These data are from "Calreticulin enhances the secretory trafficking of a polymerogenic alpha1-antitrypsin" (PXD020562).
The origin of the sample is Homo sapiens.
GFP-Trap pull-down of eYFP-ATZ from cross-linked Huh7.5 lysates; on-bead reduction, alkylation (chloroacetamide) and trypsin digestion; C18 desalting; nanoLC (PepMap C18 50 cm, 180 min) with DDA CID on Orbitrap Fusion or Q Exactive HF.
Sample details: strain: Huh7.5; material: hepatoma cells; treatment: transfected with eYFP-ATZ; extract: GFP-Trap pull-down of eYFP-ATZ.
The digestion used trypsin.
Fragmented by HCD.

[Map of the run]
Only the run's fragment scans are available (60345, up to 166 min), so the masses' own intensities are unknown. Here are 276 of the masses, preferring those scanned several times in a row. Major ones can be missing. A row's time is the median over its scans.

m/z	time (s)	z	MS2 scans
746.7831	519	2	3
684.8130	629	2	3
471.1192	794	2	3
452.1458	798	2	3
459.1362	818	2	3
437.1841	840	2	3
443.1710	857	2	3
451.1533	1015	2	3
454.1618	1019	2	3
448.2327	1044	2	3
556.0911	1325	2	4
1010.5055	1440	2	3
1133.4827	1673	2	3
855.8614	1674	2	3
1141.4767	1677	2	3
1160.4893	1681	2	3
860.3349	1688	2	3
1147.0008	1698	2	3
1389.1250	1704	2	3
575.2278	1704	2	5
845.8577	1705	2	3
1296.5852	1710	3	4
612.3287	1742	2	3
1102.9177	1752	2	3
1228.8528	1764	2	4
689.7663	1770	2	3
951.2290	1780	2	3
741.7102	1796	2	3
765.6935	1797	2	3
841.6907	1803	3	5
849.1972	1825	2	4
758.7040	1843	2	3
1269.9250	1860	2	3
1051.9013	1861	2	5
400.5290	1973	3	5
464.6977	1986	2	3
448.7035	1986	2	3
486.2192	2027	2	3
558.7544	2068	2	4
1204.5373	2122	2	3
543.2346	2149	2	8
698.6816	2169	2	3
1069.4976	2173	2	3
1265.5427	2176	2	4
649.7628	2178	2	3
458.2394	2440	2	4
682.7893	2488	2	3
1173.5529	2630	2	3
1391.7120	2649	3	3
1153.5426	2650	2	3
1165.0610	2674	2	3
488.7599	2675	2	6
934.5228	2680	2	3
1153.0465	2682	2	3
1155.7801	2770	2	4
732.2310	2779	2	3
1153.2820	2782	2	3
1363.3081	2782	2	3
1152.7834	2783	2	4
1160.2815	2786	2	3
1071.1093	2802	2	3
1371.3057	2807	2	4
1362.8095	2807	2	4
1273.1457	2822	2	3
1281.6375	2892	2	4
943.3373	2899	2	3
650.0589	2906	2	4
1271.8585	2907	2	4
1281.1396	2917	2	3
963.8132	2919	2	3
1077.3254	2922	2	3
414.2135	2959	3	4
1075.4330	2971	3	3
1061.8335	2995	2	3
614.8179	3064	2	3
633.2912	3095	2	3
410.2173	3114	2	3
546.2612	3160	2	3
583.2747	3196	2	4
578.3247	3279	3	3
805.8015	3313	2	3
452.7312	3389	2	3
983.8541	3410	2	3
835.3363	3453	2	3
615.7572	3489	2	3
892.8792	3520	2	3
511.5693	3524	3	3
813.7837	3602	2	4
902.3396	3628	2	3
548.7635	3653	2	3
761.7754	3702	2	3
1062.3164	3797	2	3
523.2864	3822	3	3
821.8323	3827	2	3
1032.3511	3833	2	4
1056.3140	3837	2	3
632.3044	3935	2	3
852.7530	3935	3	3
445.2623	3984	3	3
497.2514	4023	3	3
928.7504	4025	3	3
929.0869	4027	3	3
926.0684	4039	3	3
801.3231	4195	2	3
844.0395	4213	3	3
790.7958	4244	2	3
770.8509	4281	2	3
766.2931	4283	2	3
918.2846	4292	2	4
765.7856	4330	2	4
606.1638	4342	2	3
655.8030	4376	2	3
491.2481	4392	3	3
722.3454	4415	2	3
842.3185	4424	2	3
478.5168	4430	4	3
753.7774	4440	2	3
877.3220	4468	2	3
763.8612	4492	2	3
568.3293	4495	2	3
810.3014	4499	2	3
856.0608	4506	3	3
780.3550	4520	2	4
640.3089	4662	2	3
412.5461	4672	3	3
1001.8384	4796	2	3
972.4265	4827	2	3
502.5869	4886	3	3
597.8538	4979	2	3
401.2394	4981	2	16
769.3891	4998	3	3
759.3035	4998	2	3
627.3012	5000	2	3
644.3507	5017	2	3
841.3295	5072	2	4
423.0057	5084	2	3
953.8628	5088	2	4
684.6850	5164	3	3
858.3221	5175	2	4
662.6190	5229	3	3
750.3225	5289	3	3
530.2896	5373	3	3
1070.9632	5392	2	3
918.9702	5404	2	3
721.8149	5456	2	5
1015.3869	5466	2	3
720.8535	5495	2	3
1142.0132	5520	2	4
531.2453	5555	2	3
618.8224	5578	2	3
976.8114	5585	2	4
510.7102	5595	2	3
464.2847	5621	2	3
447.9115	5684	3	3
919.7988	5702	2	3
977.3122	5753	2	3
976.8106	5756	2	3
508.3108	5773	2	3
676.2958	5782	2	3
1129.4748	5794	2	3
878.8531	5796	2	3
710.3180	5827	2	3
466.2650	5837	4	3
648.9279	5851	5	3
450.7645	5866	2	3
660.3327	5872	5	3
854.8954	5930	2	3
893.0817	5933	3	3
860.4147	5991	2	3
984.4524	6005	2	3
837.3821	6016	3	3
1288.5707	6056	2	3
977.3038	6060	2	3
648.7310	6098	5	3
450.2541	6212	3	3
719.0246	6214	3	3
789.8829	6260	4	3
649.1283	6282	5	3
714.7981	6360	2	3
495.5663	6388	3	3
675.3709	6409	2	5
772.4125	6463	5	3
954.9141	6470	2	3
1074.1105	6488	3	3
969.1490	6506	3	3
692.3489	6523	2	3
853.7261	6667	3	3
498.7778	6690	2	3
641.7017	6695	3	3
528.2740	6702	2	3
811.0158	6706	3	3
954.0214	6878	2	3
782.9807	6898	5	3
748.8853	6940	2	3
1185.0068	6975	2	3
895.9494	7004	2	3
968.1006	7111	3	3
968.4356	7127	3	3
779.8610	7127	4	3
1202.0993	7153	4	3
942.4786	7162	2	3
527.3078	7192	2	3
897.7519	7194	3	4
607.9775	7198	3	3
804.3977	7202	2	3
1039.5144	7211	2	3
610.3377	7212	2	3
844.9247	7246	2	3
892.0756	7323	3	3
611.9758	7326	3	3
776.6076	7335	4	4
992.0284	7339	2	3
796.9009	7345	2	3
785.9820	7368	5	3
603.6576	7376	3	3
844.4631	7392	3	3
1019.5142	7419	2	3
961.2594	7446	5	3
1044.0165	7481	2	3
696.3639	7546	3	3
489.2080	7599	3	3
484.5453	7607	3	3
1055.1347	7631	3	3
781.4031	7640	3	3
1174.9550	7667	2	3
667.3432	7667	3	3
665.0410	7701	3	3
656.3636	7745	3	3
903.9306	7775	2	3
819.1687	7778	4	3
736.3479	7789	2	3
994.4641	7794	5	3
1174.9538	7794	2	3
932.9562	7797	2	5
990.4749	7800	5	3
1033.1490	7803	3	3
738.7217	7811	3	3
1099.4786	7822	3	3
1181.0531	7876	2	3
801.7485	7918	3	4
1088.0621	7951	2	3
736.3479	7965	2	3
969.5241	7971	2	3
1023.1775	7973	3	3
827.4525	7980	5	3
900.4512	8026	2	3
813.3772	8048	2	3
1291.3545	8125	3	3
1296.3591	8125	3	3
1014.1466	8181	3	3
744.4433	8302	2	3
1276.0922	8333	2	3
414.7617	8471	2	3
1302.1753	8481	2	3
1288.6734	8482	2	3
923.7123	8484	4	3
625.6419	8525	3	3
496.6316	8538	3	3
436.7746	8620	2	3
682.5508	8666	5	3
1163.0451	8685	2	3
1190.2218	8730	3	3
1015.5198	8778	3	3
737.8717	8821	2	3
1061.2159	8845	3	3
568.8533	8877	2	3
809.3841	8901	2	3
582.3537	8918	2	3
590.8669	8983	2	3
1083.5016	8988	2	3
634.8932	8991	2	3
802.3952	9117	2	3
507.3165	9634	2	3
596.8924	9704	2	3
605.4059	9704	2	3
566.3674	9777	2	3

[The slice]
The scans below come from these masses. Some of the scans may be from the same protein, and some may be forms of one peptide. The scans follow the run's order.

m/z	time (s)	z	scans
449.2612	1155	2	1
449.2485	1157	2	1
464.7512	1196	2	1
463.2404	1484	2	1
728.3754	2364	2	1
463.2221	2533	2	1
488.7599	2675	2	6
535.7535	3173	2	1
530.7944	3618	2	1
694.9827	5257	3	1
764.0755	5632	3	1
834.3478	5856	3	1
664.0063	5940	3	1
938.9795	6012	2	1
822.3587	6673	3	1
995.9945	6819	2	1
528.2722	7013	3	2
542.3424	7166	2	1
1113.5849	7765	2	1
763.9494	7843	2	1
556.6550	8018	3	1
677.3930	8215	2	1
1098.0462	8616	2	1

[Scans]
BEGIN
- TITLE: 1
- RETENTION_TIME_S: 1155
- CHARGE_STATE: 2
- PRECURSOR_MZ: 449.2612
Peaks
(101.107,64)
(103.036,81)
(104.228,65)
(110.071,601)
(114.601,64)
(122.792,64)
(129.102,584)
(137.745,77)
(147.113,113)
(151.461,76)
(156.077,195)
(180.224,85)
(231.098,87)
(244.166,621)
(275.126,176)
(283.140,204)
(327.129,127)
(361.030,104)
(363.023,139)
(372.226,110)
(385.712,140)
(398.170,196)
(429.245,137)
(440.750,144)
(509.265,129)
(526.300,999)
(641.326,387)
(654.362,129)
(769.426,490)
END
Putative peptide: KKDPNAPK (secure)
Protein: High mobility group protein B2 (HMGB2, P26583) (or a close relative)
Ion assignments:
- y(1) +K, 147.113
- y(2) +P, 244.166
- y(4) +NA, 429.245
- y(5) +P, 526.300
- y(6) +D, 641.326
- y(7) +K, 769.426
- b(3) +KKD, 372.226
- b(6) +PNA, 654.362
- y(1)-H2O, 129.102
- y(5)-NH3, 509.265
- a(1), 101.107
- precursor-NH3++, 440.750
- internal PNA, 283.140
- internal DPN, 327.129
- internal DPNA, 398.170

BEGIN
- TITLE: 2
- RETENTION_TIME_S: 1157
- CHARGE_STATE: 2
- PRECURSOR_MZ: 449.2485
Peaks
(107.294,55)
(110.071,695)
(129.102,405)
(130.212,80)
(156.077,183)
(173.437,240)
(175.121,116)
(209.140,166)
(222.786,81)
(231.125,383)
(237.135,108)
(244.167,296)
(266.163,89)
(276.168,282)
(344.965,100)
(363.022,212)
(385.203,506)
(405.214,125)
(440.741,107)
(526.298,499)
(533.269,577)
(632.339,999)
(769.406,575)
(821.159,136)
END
Putative peptide: KHVQETR (secure)
Protein: Transport and Golgi organization protein 1 homolog (MIA3, Q5JRA6)
Ion assignments:
- y(1) +R, 175.121
- y(2) +T, 276.168
- y(3) +E, 405.214
- y(4) +Q, 533.269
- y(5) +V, 632.339
- y(6) +H, 769.406
- y(6)++, 385.203
- b(2) +KH, 266.163
- precursor-NH3++, 440.741
- internal HV-CO, 209.140
- internal HV, 237.135
- H immonium, 110.071

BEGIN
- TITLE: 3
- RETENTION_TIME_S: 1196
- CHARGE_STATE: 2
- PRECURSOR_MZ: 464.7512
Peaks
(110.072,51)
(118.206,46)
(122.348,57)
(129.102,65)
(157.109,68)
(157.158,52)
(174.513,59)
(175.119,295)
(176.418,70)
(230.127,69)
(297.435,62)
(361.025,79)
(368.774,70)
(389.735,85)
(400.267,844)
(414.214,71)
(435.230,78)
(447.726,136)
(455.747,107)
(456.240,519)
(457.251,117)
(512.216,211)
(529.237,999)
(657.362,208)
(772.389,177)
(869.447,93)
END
Putative peptide: RDAADKPR (secure)
Protein: Chromobox protein homolog 3 (CBX3, Q13185)
Ion assignments:
- y(1) +R, 175.119
- y(3) +KP, 400.267
- y(6) +AAD, 657.362
- y(7) +D, 772.389
- b(4), 414.214
- b(5) +D, 529.237
- y(1)-H2O, 157.109
- b(5)-NH3, 512.216
- precursor-H2O++, 455.747
- precursor-NH3++, 456.240

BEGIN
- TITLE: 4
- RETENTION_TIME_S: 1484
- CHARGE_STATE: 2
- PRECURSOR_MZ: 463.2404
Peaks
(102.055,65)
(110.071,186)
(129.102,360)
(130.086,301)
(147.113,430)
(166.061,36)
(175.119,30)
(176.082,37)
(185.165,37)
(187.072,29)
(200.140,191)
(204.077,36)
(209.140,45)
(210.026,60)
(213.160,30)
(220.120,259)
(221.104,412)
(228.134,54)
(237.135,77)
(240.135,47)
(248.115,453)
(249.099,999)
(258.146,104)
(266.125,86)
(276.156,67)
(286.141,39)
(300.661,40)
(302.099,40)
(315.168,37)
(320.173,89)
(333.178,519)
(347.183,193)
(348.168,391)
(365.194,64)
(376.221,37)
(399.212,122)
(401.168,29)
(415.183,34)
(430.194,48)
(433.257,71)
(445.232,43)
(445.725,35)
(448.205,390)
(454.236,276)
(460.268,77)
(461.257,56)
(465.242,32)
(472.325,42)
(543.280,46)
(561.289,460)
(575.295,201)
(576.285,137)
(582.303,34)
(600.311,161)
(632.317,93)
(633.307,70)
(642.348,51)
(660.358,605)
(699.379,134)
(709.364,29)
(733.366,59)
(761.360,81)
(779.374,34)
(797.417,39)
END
Putative peptide: QHVIDGEK (secure)
Protein: Proliferation-associated protein 2G4 (PA2G4, Q9UQ80)
Ion assignments:
- y(1) +K, 147.113
- y(2) +E, 276.156
- y(3) +G, 333.178
- y(4) +D, 448.205
- y(5) +I, 561.289
- y(6) +V, 660.358
- y(7) +H, 797.417
- y(7)++, 399.212
- b(2) +QH, 266.125
- b(3) +V, 365.194
- b(7), 779.374
- y(1)-H2O, 129.102
- y(1)-NH3, 130.086
- y(2)-H2O, 258.146
- y(3)-H2O, 315.168
- y(4)-H2O, 430.194
- y(5)-H2O, 543.280
- y(6)-H2O, 642.348
- b(2)-H2O, 248.115
- b(2)-NH3, 249.099
- b(3)-H2O, 347.183
- b(3)-NH3, 348.168
- b(4)-H2O, 460.268
- b(5)-H2O, 575.295
- b(6)-H2O, 632.317
- b(7)-H2O, 761.360
- precursor-H2O++, 454.236
- internal VI-CO, 185.165
- internal GE, 187.072
- internal HV-CO, 209.140
- internal VI, 213.160
- internal HV, 237.135
- internal IDG, 286.141
- internal DGE, 302.099
- internal IDGE, 415.183
- E immonium, 102.055
- H immonium, 110.071

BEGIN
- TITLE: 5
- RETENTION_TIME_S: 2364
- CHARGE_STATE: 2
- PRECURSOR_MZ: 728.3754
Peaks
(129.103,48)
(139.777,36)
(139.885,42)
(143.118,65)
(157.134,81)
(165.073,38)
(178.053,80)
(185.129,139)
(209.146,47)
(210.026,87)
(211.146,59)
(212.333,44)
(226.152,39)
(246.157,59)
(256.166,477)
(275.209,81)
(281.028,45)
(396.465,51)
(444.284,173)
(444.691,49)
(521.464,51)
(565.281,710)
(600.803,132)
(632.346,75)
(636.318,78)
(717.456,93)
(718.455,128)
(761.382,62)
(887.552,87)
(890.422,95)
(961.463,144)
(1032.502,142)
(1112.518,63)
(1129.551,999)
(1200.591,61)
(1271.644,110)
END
Putative peptide: ALAAPAAEEKEEAR (secure)
Protein: Large neutral amino acids transporter small subunit 1 (SLC7A5, Q01650)
Ion assignments:
- y(2) +AR, 246.157
- y(6), 761.382
- y(7) +E, 890.422
- y(8) +A, 961.463
- y(9) +A, 1032.502
- y(10) +P, 1129.551
- y(10)++, 565.281
- y(11) +A, 1200.591
- y(11)++, 600.803
- y(12)++ +A, 636.318
- b(2) +AL, 185.129
- b(3) +A, 256.166
- y(10)-NH3, 1112.518
- a(2), 157.134

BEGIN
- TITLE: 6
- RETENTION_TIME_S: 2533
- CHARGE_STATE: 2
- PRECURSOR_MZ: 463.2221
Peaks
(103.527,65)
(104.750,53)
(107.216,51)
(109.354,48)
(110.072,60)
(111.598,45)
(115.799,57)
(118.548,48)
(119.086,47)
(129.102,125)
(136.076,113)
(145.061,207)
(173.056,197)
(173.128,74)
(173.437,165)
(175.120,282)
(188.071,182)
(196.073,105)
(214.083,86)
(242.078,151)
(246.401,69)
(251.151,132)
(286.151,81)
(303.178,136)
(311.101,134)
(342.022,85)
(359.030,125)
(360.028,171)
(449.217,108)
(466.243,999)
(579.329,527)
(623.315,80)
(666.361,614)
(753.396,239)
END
Putative peptide: DGSSLYQR (secure)
Protein: Small leucine-rich protein 1 (SMLR1, H3BR10)
Ion assignments:
- y(1) +R, 175.120
- y(2) +Q, 303.178
- y(3) +Y, 466.243
- y(4) +L, 579.329
- y(5) +S, 666.361
- y(6) +S, 753.396
- b(2) +DG, 173.056
- y(2)-NH3, 286.151
- y(3)-NH3, 449.217
- b(3)-H2O, 242.078
- a(2), 145.061
- Y immonium, 136.076

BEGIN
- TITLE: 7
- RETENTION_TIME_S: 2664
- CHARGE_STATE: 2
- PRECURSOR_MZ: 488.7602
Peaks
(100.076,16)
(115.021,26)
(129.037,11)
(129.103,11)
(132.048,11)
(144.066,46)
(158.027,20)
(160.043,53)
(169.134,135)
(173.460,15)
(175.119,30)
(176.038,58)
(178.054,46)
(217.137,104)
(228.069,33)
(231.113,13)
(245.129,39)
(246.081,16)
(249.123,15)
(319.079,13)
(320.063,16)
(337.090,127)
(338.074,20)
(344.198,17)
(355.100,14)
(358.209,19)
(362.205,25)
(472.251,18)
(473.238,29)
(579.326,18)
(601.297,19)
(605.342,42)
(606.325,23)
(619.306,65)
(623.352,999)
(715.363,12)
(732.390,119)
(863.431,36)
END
Putative peptide: unknown

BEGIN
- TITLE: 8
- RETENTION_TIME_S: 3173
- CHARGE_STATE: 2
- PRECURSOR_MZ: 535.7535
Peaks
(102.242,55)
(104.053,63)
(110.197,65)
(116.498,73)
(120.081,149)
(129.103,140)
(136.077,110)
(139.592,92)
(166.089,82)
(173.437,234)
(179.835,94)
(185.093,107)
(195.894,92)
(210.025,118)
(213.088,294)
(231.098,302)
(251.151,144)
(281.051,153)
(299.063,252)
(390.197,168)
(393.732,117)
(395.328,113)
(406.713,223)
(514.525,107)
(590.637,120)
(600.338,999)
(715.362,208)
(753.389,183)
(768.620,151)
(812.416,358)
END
Putative peptide: EEPDPLQDK (secure)
Protein: Protein FAM210A (FAM210A, Q96ND0)
Ion assignments:
- y(3) +QDK, 390.197
- y(5) +PL, 600.338
- y(6) +D, 715.362
- y(7) +P, 812.416
- y(7)++, 406.713
- y(1)-H2O, 129.103
- a(2), 231.098
- internal PD-CO, 185.093
- internal PD, 213.088

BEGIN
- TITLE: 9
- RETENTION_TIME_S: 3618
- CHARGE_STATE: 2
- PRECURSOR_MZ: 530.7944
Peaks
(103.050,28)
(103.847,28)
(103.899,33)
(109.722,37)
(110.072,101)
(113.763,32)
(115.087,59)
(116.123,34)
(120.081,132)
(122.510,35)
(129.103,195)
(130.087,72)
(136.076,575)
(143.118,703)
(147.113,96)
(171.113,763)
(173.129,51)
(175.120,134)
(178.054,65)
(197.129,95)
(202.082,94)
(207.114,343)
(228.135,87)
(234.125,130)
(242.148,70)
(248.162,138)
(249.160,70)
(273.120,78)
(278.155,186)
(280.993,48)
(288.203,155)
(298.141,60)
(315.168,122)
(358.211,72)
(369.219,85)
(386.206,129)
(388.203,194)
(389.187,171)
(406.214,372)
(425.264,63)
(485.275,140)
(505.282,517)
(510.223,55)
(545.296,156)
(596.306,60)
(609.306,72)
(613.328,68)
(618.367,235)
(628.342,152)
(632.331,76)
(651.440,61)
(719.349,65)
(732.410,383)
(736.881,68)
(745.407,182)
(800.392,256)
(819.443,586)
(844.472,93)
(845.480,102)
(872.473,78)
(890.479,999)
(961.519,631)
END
Putative peptide: VAASNIVQMK (secure)
Protein: Proteasome subunit beta type-2 (PSMB2, P49721)
Ion assignments:
- y(1) +K, 147.113
- y(2) +M, 278.155
- y(3) +Q, 406.214
- y(4) +V, 505.282
- y(5) +I, 618.367
- y(6) +N, 732.410
- y(7) +S, 819.443
- y(8) +A, 890.479
- y(9) +A, 961.519
- b(2) +VA, 171.113
- b(3) +A, 242.148
- y(1)-H2O, 129.103
- y(1)-NH3, 130.087
- y(3)-H2O, 388.203
- y(3)-NH3, 389.187
- y(8)-H2O, 872.473
- a(2), 143.118
- internal SN, 202.082
- internal NI, 228.135
- internal ASN, 273.120
- internal SNI, 315.168
- internal ASNI, 386.206

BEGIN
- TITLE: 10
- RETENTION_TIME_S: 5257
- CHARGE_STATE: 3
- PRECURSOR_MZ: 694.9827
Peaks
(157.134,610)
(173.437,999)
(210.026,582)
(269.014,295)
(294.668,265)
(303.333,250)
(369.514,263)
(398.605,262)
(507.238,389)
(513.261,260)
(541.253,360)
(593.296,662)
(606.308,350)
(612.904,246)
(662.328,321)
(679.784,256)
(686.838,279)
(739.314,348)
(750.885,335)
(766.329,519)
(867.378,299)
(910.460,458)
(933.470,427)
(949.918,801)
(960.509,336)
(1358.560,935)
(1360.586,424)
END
Putative peptide: ALGQAFHPSC[Carbamidomethyl]FTC[Carbamidomethyl]VTC[Carbamidomethyl]AR (probable)
Protein: Filamin-binding LIM protein 1 (FBLIM1, Q8WUP2)
Ion assignments:
- y(4), 507.238
- y(5) +V, 606.308
- y(6) +C[Carbamidomethyl], 766.329
- y(7) +T, 867.378
- y(11), 1358.560
- y(11)++, 679.784
- y(16)++, 949.918
- b(13)++, 739.314
- a(2), 157.134

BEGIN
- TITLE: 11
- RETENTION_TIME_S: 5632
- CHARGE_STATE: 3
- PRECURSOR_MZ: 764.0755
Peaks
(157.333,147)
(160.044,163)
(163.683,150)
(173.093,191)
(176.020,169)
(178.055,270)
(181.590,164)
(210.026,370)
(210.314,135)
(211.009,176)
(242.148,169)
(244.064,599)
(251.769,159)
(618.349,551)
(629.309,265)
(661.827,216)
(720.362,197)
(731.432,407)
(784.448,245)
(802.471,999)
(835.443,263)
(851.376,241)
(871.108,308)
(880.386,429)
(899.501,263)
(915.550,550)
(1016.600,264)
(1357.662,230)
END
Putative peptide: TAIKEQLDSSNSTIAILQTEK (probable)
Protein: General vesicular transport factor p115 (USO1, O60763)
Ion assignments:
- y(5), 618.349
- y(6) +I, 731.432
- y(7) +A, 802.471
- y(8) +I, 915.550
- y(9) +T, 1016.600
- b(2) +TA, 173.093
- b(7), 784.448
- b(8) +D, 899.501
- b(12)-NH3++, 629.309
- b(13)-H2O, 1357.662

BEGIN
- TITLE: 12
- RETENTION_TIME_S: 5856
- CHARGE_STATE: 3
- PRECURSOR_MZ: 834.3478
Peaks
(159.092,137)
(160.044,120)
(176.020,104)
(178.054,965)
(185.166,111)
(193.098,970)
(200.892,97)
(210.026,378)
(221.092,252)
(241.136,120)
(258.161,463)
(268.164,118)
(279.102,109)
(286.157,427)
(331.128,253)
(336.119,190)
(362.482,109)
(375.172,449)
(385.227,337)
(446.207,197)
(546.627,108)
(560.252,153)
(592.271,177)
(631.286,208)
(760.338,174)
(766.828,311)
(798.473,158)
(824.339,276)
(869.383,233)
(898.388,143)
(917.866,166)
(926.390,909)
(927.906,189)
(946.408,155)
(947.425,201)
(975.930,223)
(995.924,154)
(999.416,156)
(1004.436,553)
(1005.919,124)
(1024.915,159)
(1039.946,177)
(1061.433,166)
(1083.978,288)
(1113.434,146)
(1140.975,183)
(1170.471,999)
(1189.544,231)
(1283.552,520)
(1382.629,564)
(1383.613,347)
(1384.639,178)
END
Putative peptide: none found

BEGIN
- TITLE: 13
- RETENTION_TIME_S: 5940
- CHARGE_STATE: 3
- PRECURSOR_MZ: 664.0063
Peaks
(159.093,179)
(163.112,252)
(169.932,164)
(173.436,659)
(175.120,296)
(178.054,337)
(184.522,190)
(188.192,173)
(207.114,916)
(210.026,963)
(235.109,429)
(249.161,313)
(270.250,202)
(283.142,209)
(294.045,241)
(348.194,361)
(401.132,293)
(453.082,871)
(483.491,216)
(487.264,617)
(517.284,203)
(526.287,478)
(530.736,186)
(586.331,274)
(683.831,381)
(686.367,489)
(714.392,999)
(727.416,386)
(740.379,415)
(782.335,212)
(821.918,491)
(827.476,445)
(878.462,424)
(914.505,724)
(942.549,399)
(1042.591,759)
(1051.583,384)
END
Putative peptide: AYLYIDEAHSIGAVGPTGR (secure)
Protein: Serine palmitoyltransferase 3 (SPTLC3, Q9NUV7)
Ion assignments:
- y(1) +R, 175.120
- y(5), 487.264
- y(6) +V, 586.331
- y(8) +GA, 714.392
- y(9) +I, 827.476
- y(10) +S, 914.505
- y(11) +H, 1051.583
- y(11)++, 526.287
- y(14)++ +DEA, 683.831
- y(15)++ +I, 740.379
- y(16)++ +Y, 821.918
- y(17)++ +L, 878.462
- b(2) +AY, 235.109
- b(3) +L, 348.194
- y(11)-H2O++, 517.284
- a(2), 207.114

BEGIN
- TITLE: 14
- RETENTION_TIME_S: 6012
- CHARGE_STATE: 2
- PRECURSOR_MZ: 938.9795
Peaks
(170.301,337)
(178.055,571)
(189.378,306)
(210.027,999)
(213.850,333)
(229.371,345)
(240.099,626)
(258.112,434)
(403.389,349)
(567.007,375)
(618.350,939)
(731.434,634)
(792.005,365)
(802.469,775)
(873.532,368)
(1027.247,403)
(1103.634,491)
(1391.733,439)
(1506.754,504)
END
Relative to scan 11, this peptide measures about 413.26 Da lighter. Recurring here: scan 11's y(5), y(6) and y(7).
Putative peptide: EQLDSSNSTIAILQTEK (probable)
Protein: General vesicular transport factor p115 (USO1, O60763)
Ion assignments:
- y(5), 618.350
- y(6) +I, 731.434
- y(7) +A, 802.469
- y(10) +STI, 1103.634
- y(13) +SSN, 1391.733
- y(14) +D, 1506.754
- b(2) +EQ, 258.112
- b(2)-H2O, 240.099

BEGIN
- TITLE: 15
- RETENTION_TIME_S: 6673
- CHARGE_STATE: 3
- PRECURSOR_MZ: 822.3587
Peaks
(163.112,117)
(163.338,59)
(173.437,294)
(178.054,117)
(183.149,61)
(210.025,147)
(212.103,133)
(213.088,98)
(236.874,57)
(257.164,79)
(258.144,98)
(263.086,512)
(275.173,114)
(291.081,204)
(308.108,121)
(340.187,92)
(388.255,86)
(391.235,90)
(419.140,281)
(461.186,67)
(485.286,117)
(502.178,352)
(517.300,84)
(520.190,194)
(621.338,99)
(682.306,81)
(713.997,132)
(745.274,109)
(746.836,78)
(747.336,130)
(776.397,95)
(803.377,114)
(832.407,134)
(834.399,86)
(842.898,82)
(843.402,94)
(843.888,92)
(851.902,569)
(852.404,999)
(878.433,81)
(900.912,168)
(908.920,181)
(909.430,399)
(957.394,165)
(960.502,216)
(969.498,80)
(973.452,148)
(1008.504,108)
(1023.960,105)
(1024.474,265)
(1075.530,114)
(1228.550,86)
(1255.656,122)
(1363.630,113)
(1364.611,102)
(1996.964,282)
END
Putative peptide: C[Pyro-carbamidomethyl]FQTENPLEC[Carbamidomethyl]QDKGEEELQK (favoured)
Protein: Alpha-fetoprotein (AFP, P02771), if the peptide is right
Ion assignments:
- y(2) +QK, 275.173
- y(3) +L, 388.255
- y(4) +E, 517.300
- y(7) +GEE, 832.407
- y(8) +K, 960.502
- y(9) +D, 1075.530
- y(11) +C[Carbamidomethyl]Q, 1363.630
- y(11)++, 682.306
- y(12)++ +E, 746.836
- y(13)++ +L, 803.377
- y(14)++ +P, 851.902
- y(15)++ +N, 908.920
- y(16)++ +E, 973.452
- y(17)++ +T, 1023.960
- b(2) +C[Pyro-carbamidomethyl]F, 291.081
- b(3) +Q, 419.140
- b(4) +T, 520.190
- y(2)-H2O, 257.164
- y(2)-NH3, 258.144
- y(14)-H2O++, 842.898
- b(4)-H2O, 502.178
- a(2), 263.086
- internal NP, 212.103
- internal PLE, 340.187
- y(12)++ iso1, 747.336
- y(14)-H2O++ iso1, 843.402
- y(14)++ iso1, 852.404

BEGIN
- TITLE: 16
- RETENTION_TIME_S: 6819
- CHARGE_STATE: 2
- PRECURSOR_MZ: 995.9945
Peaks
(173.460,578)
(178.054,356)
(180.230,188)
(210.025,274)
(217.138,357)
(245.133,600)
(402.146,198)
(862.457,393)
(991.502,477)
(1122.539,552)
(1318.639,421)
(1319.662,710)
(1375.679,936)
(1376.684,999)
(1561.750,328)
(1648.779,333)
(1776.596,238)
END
Putative peptide: MLVSGQGPVMENAQGLGFR (probable)
Protein: Haloacid dehalogenase-like hydrolase domain-containing 5 (HDHD5, Q9BXW7)
Ion assignments:
- y(8), 862.457
- y(9) +E, 991.502
- y(10) +M, 1122.539
- y(13) +GPV, 1375.679
- b(2) +ML, 245.133
- a(2), 217.138
- y(13) iso1, 1376.684

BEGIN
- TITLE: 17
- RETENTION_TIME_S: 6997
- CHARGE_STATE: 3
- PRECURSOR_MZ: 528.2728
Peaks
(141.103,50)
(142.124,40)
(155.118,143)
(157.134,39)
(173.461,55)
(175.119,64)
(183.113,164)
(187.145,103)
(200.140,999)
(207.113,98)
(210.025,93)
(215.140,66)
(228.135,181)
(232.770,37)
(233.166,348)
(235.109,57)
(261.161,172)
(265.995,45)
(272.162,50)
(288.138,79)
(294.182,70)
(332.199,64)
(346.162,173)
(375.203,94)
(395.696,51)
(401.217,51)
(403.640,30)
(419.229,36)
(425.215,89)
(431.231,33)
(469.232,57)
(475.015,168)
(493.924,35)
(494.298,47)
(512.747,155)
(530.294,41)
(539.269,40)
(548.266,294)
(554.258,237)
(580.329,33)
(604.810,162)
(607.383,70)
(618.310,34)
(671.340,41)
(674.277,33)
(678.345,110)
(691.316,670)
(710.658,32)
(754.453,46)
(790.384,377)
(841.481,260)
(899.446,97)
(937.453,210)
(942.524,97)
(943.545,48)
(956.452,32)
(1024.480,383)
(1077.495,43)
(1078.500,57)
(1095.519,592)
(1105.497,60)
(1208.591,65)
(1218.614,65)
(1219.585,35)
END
Putative peptide: NIFLASFVHEYSR (secure)
Protein: Alpha-fetoprotein (AFP, P02771)
Ion assignments:
- y(1) +R, 175.119
- y(3) +YS, 425.215
- y(4) +E, 554.258
- y(5) +H, 691.316
- y(5)++, 346.162
- y(6) +V, 790.384
- y(6)++, 395.696
- y(7) +F, 937.453
- y(7)++, 469.232
- y(8) +S, 1024.480
- y(8)++, 512.747
- y(9) +A, 1095.519
- y(9)++, 548.266
- y(10)++ +L, 604.810
- y(11)++ +F, 678.345
- b(2) +NI, 228.135
- b(3) +F, 375.203
- y(9)-NH3, 1078.500
- a(2), 200.140
- internal SF-CO, 207.113
- internal IF-CO, 233.166
- internal SF, 235.109
- internal IF, 261.161
- internal LAS, 272.162
- internal FLA, 332.199
- internal FLAS, 419.229

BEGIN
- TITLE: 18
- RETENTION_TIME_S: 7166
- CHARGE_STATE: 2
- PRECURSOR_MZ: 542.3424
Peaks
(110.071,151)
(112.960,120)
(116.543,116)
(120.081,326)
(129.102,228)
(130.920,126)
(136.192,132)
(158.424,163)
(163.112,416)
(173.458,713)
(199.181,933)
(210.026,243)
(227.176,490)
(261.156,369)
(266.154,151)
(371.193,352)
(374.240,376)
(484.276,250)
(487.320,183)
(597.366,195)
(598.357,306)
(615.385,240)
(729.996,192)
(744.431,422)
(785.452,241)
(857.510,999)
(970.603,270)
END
Putative peptide: LLLEQILNK (secure)
Protein: Origin recognition complex subunit 5 (ORC5, O43913)
Ion assignments:
- y(2) +NK, 261.156
- y(3) +L, 374.240
- y(4) +I, 487.320
- y(5) +Q, 615.385
- y(6) +E, 744.431
- y(7) +L, 857.510
- y(8) +L, 970.603
- b(2) +LL, 227.176
- b(5) +LEQ, 597.366
- y(1)-H2O, 129.102
- y(5)-NH3, 598.357
- a(2), 199.181
- internal LEQ, 371.193
- internal LLEQ, 484.276

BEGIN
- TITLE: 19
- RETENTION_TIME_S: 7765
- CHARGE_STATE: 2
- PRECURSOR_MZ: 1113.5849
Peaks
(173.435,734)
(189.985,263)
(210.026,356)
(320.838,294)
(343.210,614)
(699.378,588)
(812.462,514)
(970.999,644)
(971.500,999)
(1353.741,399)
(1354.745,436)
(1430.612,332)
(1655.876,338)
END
Putative peptide: TALPTSGSSAGELELLAGEVPAR (probable)
Protein: Epsin-1 (EPN1, Q9Y6I3)
Ion assignments:
- y(3) +PAR, 343.210
- y(7), 699.378
- y(8) +L, 812.462
- y(13), 1353.741
- y(20)++, 970.999
- y(20)++ iso1, 971.500
- y(13) iso1, 1354.745

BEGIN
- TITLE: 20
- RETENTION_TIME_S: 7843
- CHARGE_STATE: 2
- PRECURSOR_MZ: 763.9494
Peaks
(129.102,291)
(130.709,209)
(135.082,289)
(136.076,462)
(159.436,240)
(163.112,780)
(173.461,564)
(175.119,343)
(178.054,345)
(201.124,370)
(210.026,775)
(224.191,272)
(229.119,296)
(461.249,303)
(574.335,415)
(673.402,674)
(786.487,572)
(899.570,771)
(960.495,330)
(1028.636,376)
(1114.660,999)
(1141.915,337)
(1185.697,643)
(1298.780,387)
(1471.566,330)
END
Putative peptide: EVLASQLLVLTGQR (secure)
Protein: Rab3 GTPase-activating protein non-catalytic subunit (RAB3GAP2, Q9H2M9)
Ion assignments:
- y(1) +R, 175.119
- y(4) +TGQ, 461.249
- y(5) +L, 574.335
- y(6) +V, 673.402
- y(7) +L, 786.487
- y(8) +L, 899.570
- y(10) +SQ, 1114.660
- y(11) +A, 1185.697
- y(12) +L, 1298.780
- b(2) +EV, 229.119
- a(2), 201.124

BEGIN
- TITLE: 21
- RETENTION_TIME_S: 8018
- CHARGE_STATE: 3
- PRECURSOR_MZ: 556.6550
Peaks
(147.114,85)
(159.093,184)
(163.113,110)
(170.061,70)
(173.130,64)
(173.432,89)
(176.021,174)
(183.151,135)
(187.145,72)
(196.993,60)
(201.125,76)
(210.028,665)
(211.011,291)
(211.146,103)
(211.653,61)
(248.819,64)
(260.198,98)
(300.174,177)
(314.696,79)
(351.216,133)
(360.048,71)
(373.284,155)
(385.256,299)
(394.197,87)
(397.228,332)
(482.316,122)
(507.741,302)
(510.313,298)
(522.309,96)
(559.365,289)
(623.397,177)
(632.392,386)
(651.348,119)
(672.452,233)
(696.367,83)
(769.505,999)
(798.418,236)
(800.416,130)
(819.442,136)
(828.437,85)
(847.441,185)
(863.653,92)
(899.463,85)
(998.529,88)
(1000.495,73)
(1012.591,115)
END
Putative peptide: WKELVDGAPLWLLK (secure)
Protein: F-box only protein 2 (FBXO2, Q9UK22)
Ion assignments:
- y(1) +K, 147.114
- y(2) +L, 260.198
- y(3) +L, 373.284
- y(3)++, 187.145
- y(4) +W, 559.365
- y(5) +L, 672.452
- y(6) +P, 769.505
- y(6)++, 385.256
- y(9) +DGA, 1012.591
- b(7), 828.437
- b(8) +A, 899.463
- internal PLW, 397.228
- internal PLWL, 510.313
- internal PLWLL, 623.397
- W immonium, 159.093

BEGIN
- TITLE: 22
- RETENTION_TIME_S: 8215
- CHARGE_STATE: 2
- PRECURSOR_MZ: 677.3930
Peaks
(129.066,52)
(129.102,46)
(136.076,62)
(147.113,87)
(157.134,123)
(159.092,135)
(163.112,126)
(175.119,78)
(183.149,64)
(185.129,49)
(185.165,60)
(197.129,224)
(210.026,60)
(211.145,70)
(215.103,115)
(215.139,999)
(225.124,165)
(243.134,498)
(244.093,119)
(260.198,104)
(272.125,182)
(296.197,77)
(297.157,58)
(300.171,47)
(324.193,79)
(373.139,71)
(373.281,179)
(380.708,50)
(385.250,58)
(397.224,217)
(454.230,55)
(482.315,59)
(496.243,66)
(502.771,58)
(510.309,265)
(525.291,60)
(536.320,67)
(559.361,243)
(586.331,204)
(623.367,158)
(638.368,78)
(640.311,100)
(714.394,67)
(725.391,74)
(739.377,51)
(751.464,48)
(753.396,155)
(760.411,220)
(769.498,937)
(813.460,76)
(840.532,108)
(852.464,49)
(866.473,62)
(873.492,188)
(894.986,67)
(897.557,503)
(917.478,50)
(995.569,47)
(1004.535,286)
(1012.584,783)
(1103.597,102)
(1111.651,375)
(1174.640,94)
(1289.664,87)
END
Relative to scan 21, this peptide measures about 314.17 Da lighter. Recurring here: scan 21's y(1), y(2), y(3), y(4), y(6), y(6)++ and y(9).
Putative peptide: ELVDGAPLWLLK (secure)
Protein: F-box only protein 2 (FBXO2, Q9UK22)
Ion assignments:
- y(1) +K, 147.113
- y(2) +L, 260.198
- y(3) +L, 373.281
- y(4) +W, 559.361
- y(6) +PL, 769.498
- y(6)++, 385.250
- y(7) +A, 840.532
- y(8) +G, 897.557
- y(9) +D, 1012.584
- y(10) +V, 1111.651
- b(2) +EL, 243.134
- y(1)-H2O, 129.102
- b(2)-H2O, 225.124
- b(3)-H2O, 324.193
- b(5)-H2O, 496.243
- a(2), 215.139
- internal GA, 129.066
- internal PL-CO, 183.149
- internal PL, 211.145
- internal VD, 215.103
- internal DGA, 244.093
- internal VDG, 272.125
- internal LW, 300.171
- internal PLW, 397.224
- internal PLWL, 510.309
- W immonium, 159.092

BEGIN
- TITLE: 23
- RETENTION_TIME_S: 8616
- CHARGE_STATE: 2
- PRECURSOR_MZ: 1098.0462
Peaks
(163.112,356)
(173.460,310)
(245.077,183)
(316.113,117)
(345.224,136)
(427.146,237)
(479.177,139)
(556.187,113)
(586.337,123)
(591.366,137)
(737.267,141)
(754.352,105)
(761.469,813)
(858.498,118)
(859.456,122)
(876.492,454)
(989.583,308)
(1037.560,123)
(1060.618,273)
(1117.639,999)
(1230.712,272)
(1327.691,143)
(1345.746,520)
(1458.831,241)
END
Putative peptide: EEADEYIDIGALN[Deamidated]GIFVLGR (secure)
Protein: ATP-citrate synthase (ACLY, P53396)
Ion assignments:
- y(3) +LGR, 345.224
- y(5) +FV, 591.366
- y(7) +GI, 761.469
- y(8) +N[Deamidated], 876.492
- y(9) +L, 989.583
- y(10) +A, 1060.618
- y(11) +G, 1117.639
- y(12) +I, 1230.712
- y(13) +D, 1345.746
- y(14) +I, 1458.831
- b(6), 737.267
- y(8)-NH3, 859.456
- b(4)-H2O, 427.146
- b(5)-H2O, 556.187
- internal DE, 245.077
- internal EAD, 316.113
- internal ADEY, 479.177

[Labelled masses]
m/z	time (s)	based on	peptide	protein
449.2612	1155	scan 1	KKDPNAPK	HMGB2 (or a close relative)
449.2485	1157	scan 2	KHVQETR	MIA3
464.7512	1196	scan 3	RDAADKPR	CBX3
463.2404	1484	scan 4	QHVIDGEK	PA2G4
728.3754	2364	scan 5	ALAAPAAEEKEEAR	SLC7A5
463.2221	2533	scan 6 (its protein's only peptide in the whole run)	DGSSLYQR	SMLR1 (rests on one peptide)
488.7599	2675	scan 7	no label	-
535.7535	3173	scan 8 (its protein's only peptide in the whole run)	EEPDPLQDK	FAM210A (rests on one peptide)
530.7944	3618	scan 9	VAASNIVQMK	PSMB2
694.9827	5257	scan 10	ALGQAFHPSC[Carbamidomethyl]FTC[Carbamidomethyl]VTC[Carbamidomethyl]AR	FBLIM1
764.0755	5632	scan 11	TAIKEQLDSSNSTIAILQTEK	USO1
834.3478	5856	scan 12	no label	-
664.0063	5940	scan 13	AYLYIDEAHSIGAVGPTGR	SPTLC3
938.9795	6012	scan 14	EQLDSSNSTIAILQTEK	USO1
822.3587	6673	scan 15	C[Pyro-carbamidomethyl]FQTENPLEC[Carbamidomethyl]QDKGEEELQK (uncertain)	AFP, if the peptide is right
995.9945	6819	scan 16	MLVSGQGPVMENAQGLGFR	HDHD5
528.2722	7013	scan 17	NIFLASFVHEYSR	AFP
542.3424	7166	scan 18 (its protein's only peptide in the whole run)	LLLEQILNK	ORC5 (rests on one peptide)
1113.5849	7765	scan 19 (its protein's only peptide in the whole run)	TALPTSGSSAGELELLAGEVPAR	EPN1 (rests on one peptide)
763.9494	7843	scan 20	EVLASQLLVLTGQR	RAB3GAP2
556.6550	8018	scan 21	WKELVDGAPLWLLK	FBXO2
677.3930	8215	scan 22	ELVDGAPLWLLK	FBXO2
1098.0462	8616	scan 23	EEADEYIDIGALN[Deamidated]GIFVLGR	ACLY

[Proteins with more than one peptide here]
- Scans 11 and 14: 2 peptides of General vesicular transport factor p115 (USO1, O60763). These scans cover residues 872-892 of its 962 residues.
- Scans 21 and 22: 2 peptides of F-box only protein 2 (FBXO2, Q9UK22). These scans cover residues 78-91 of its 296 residues.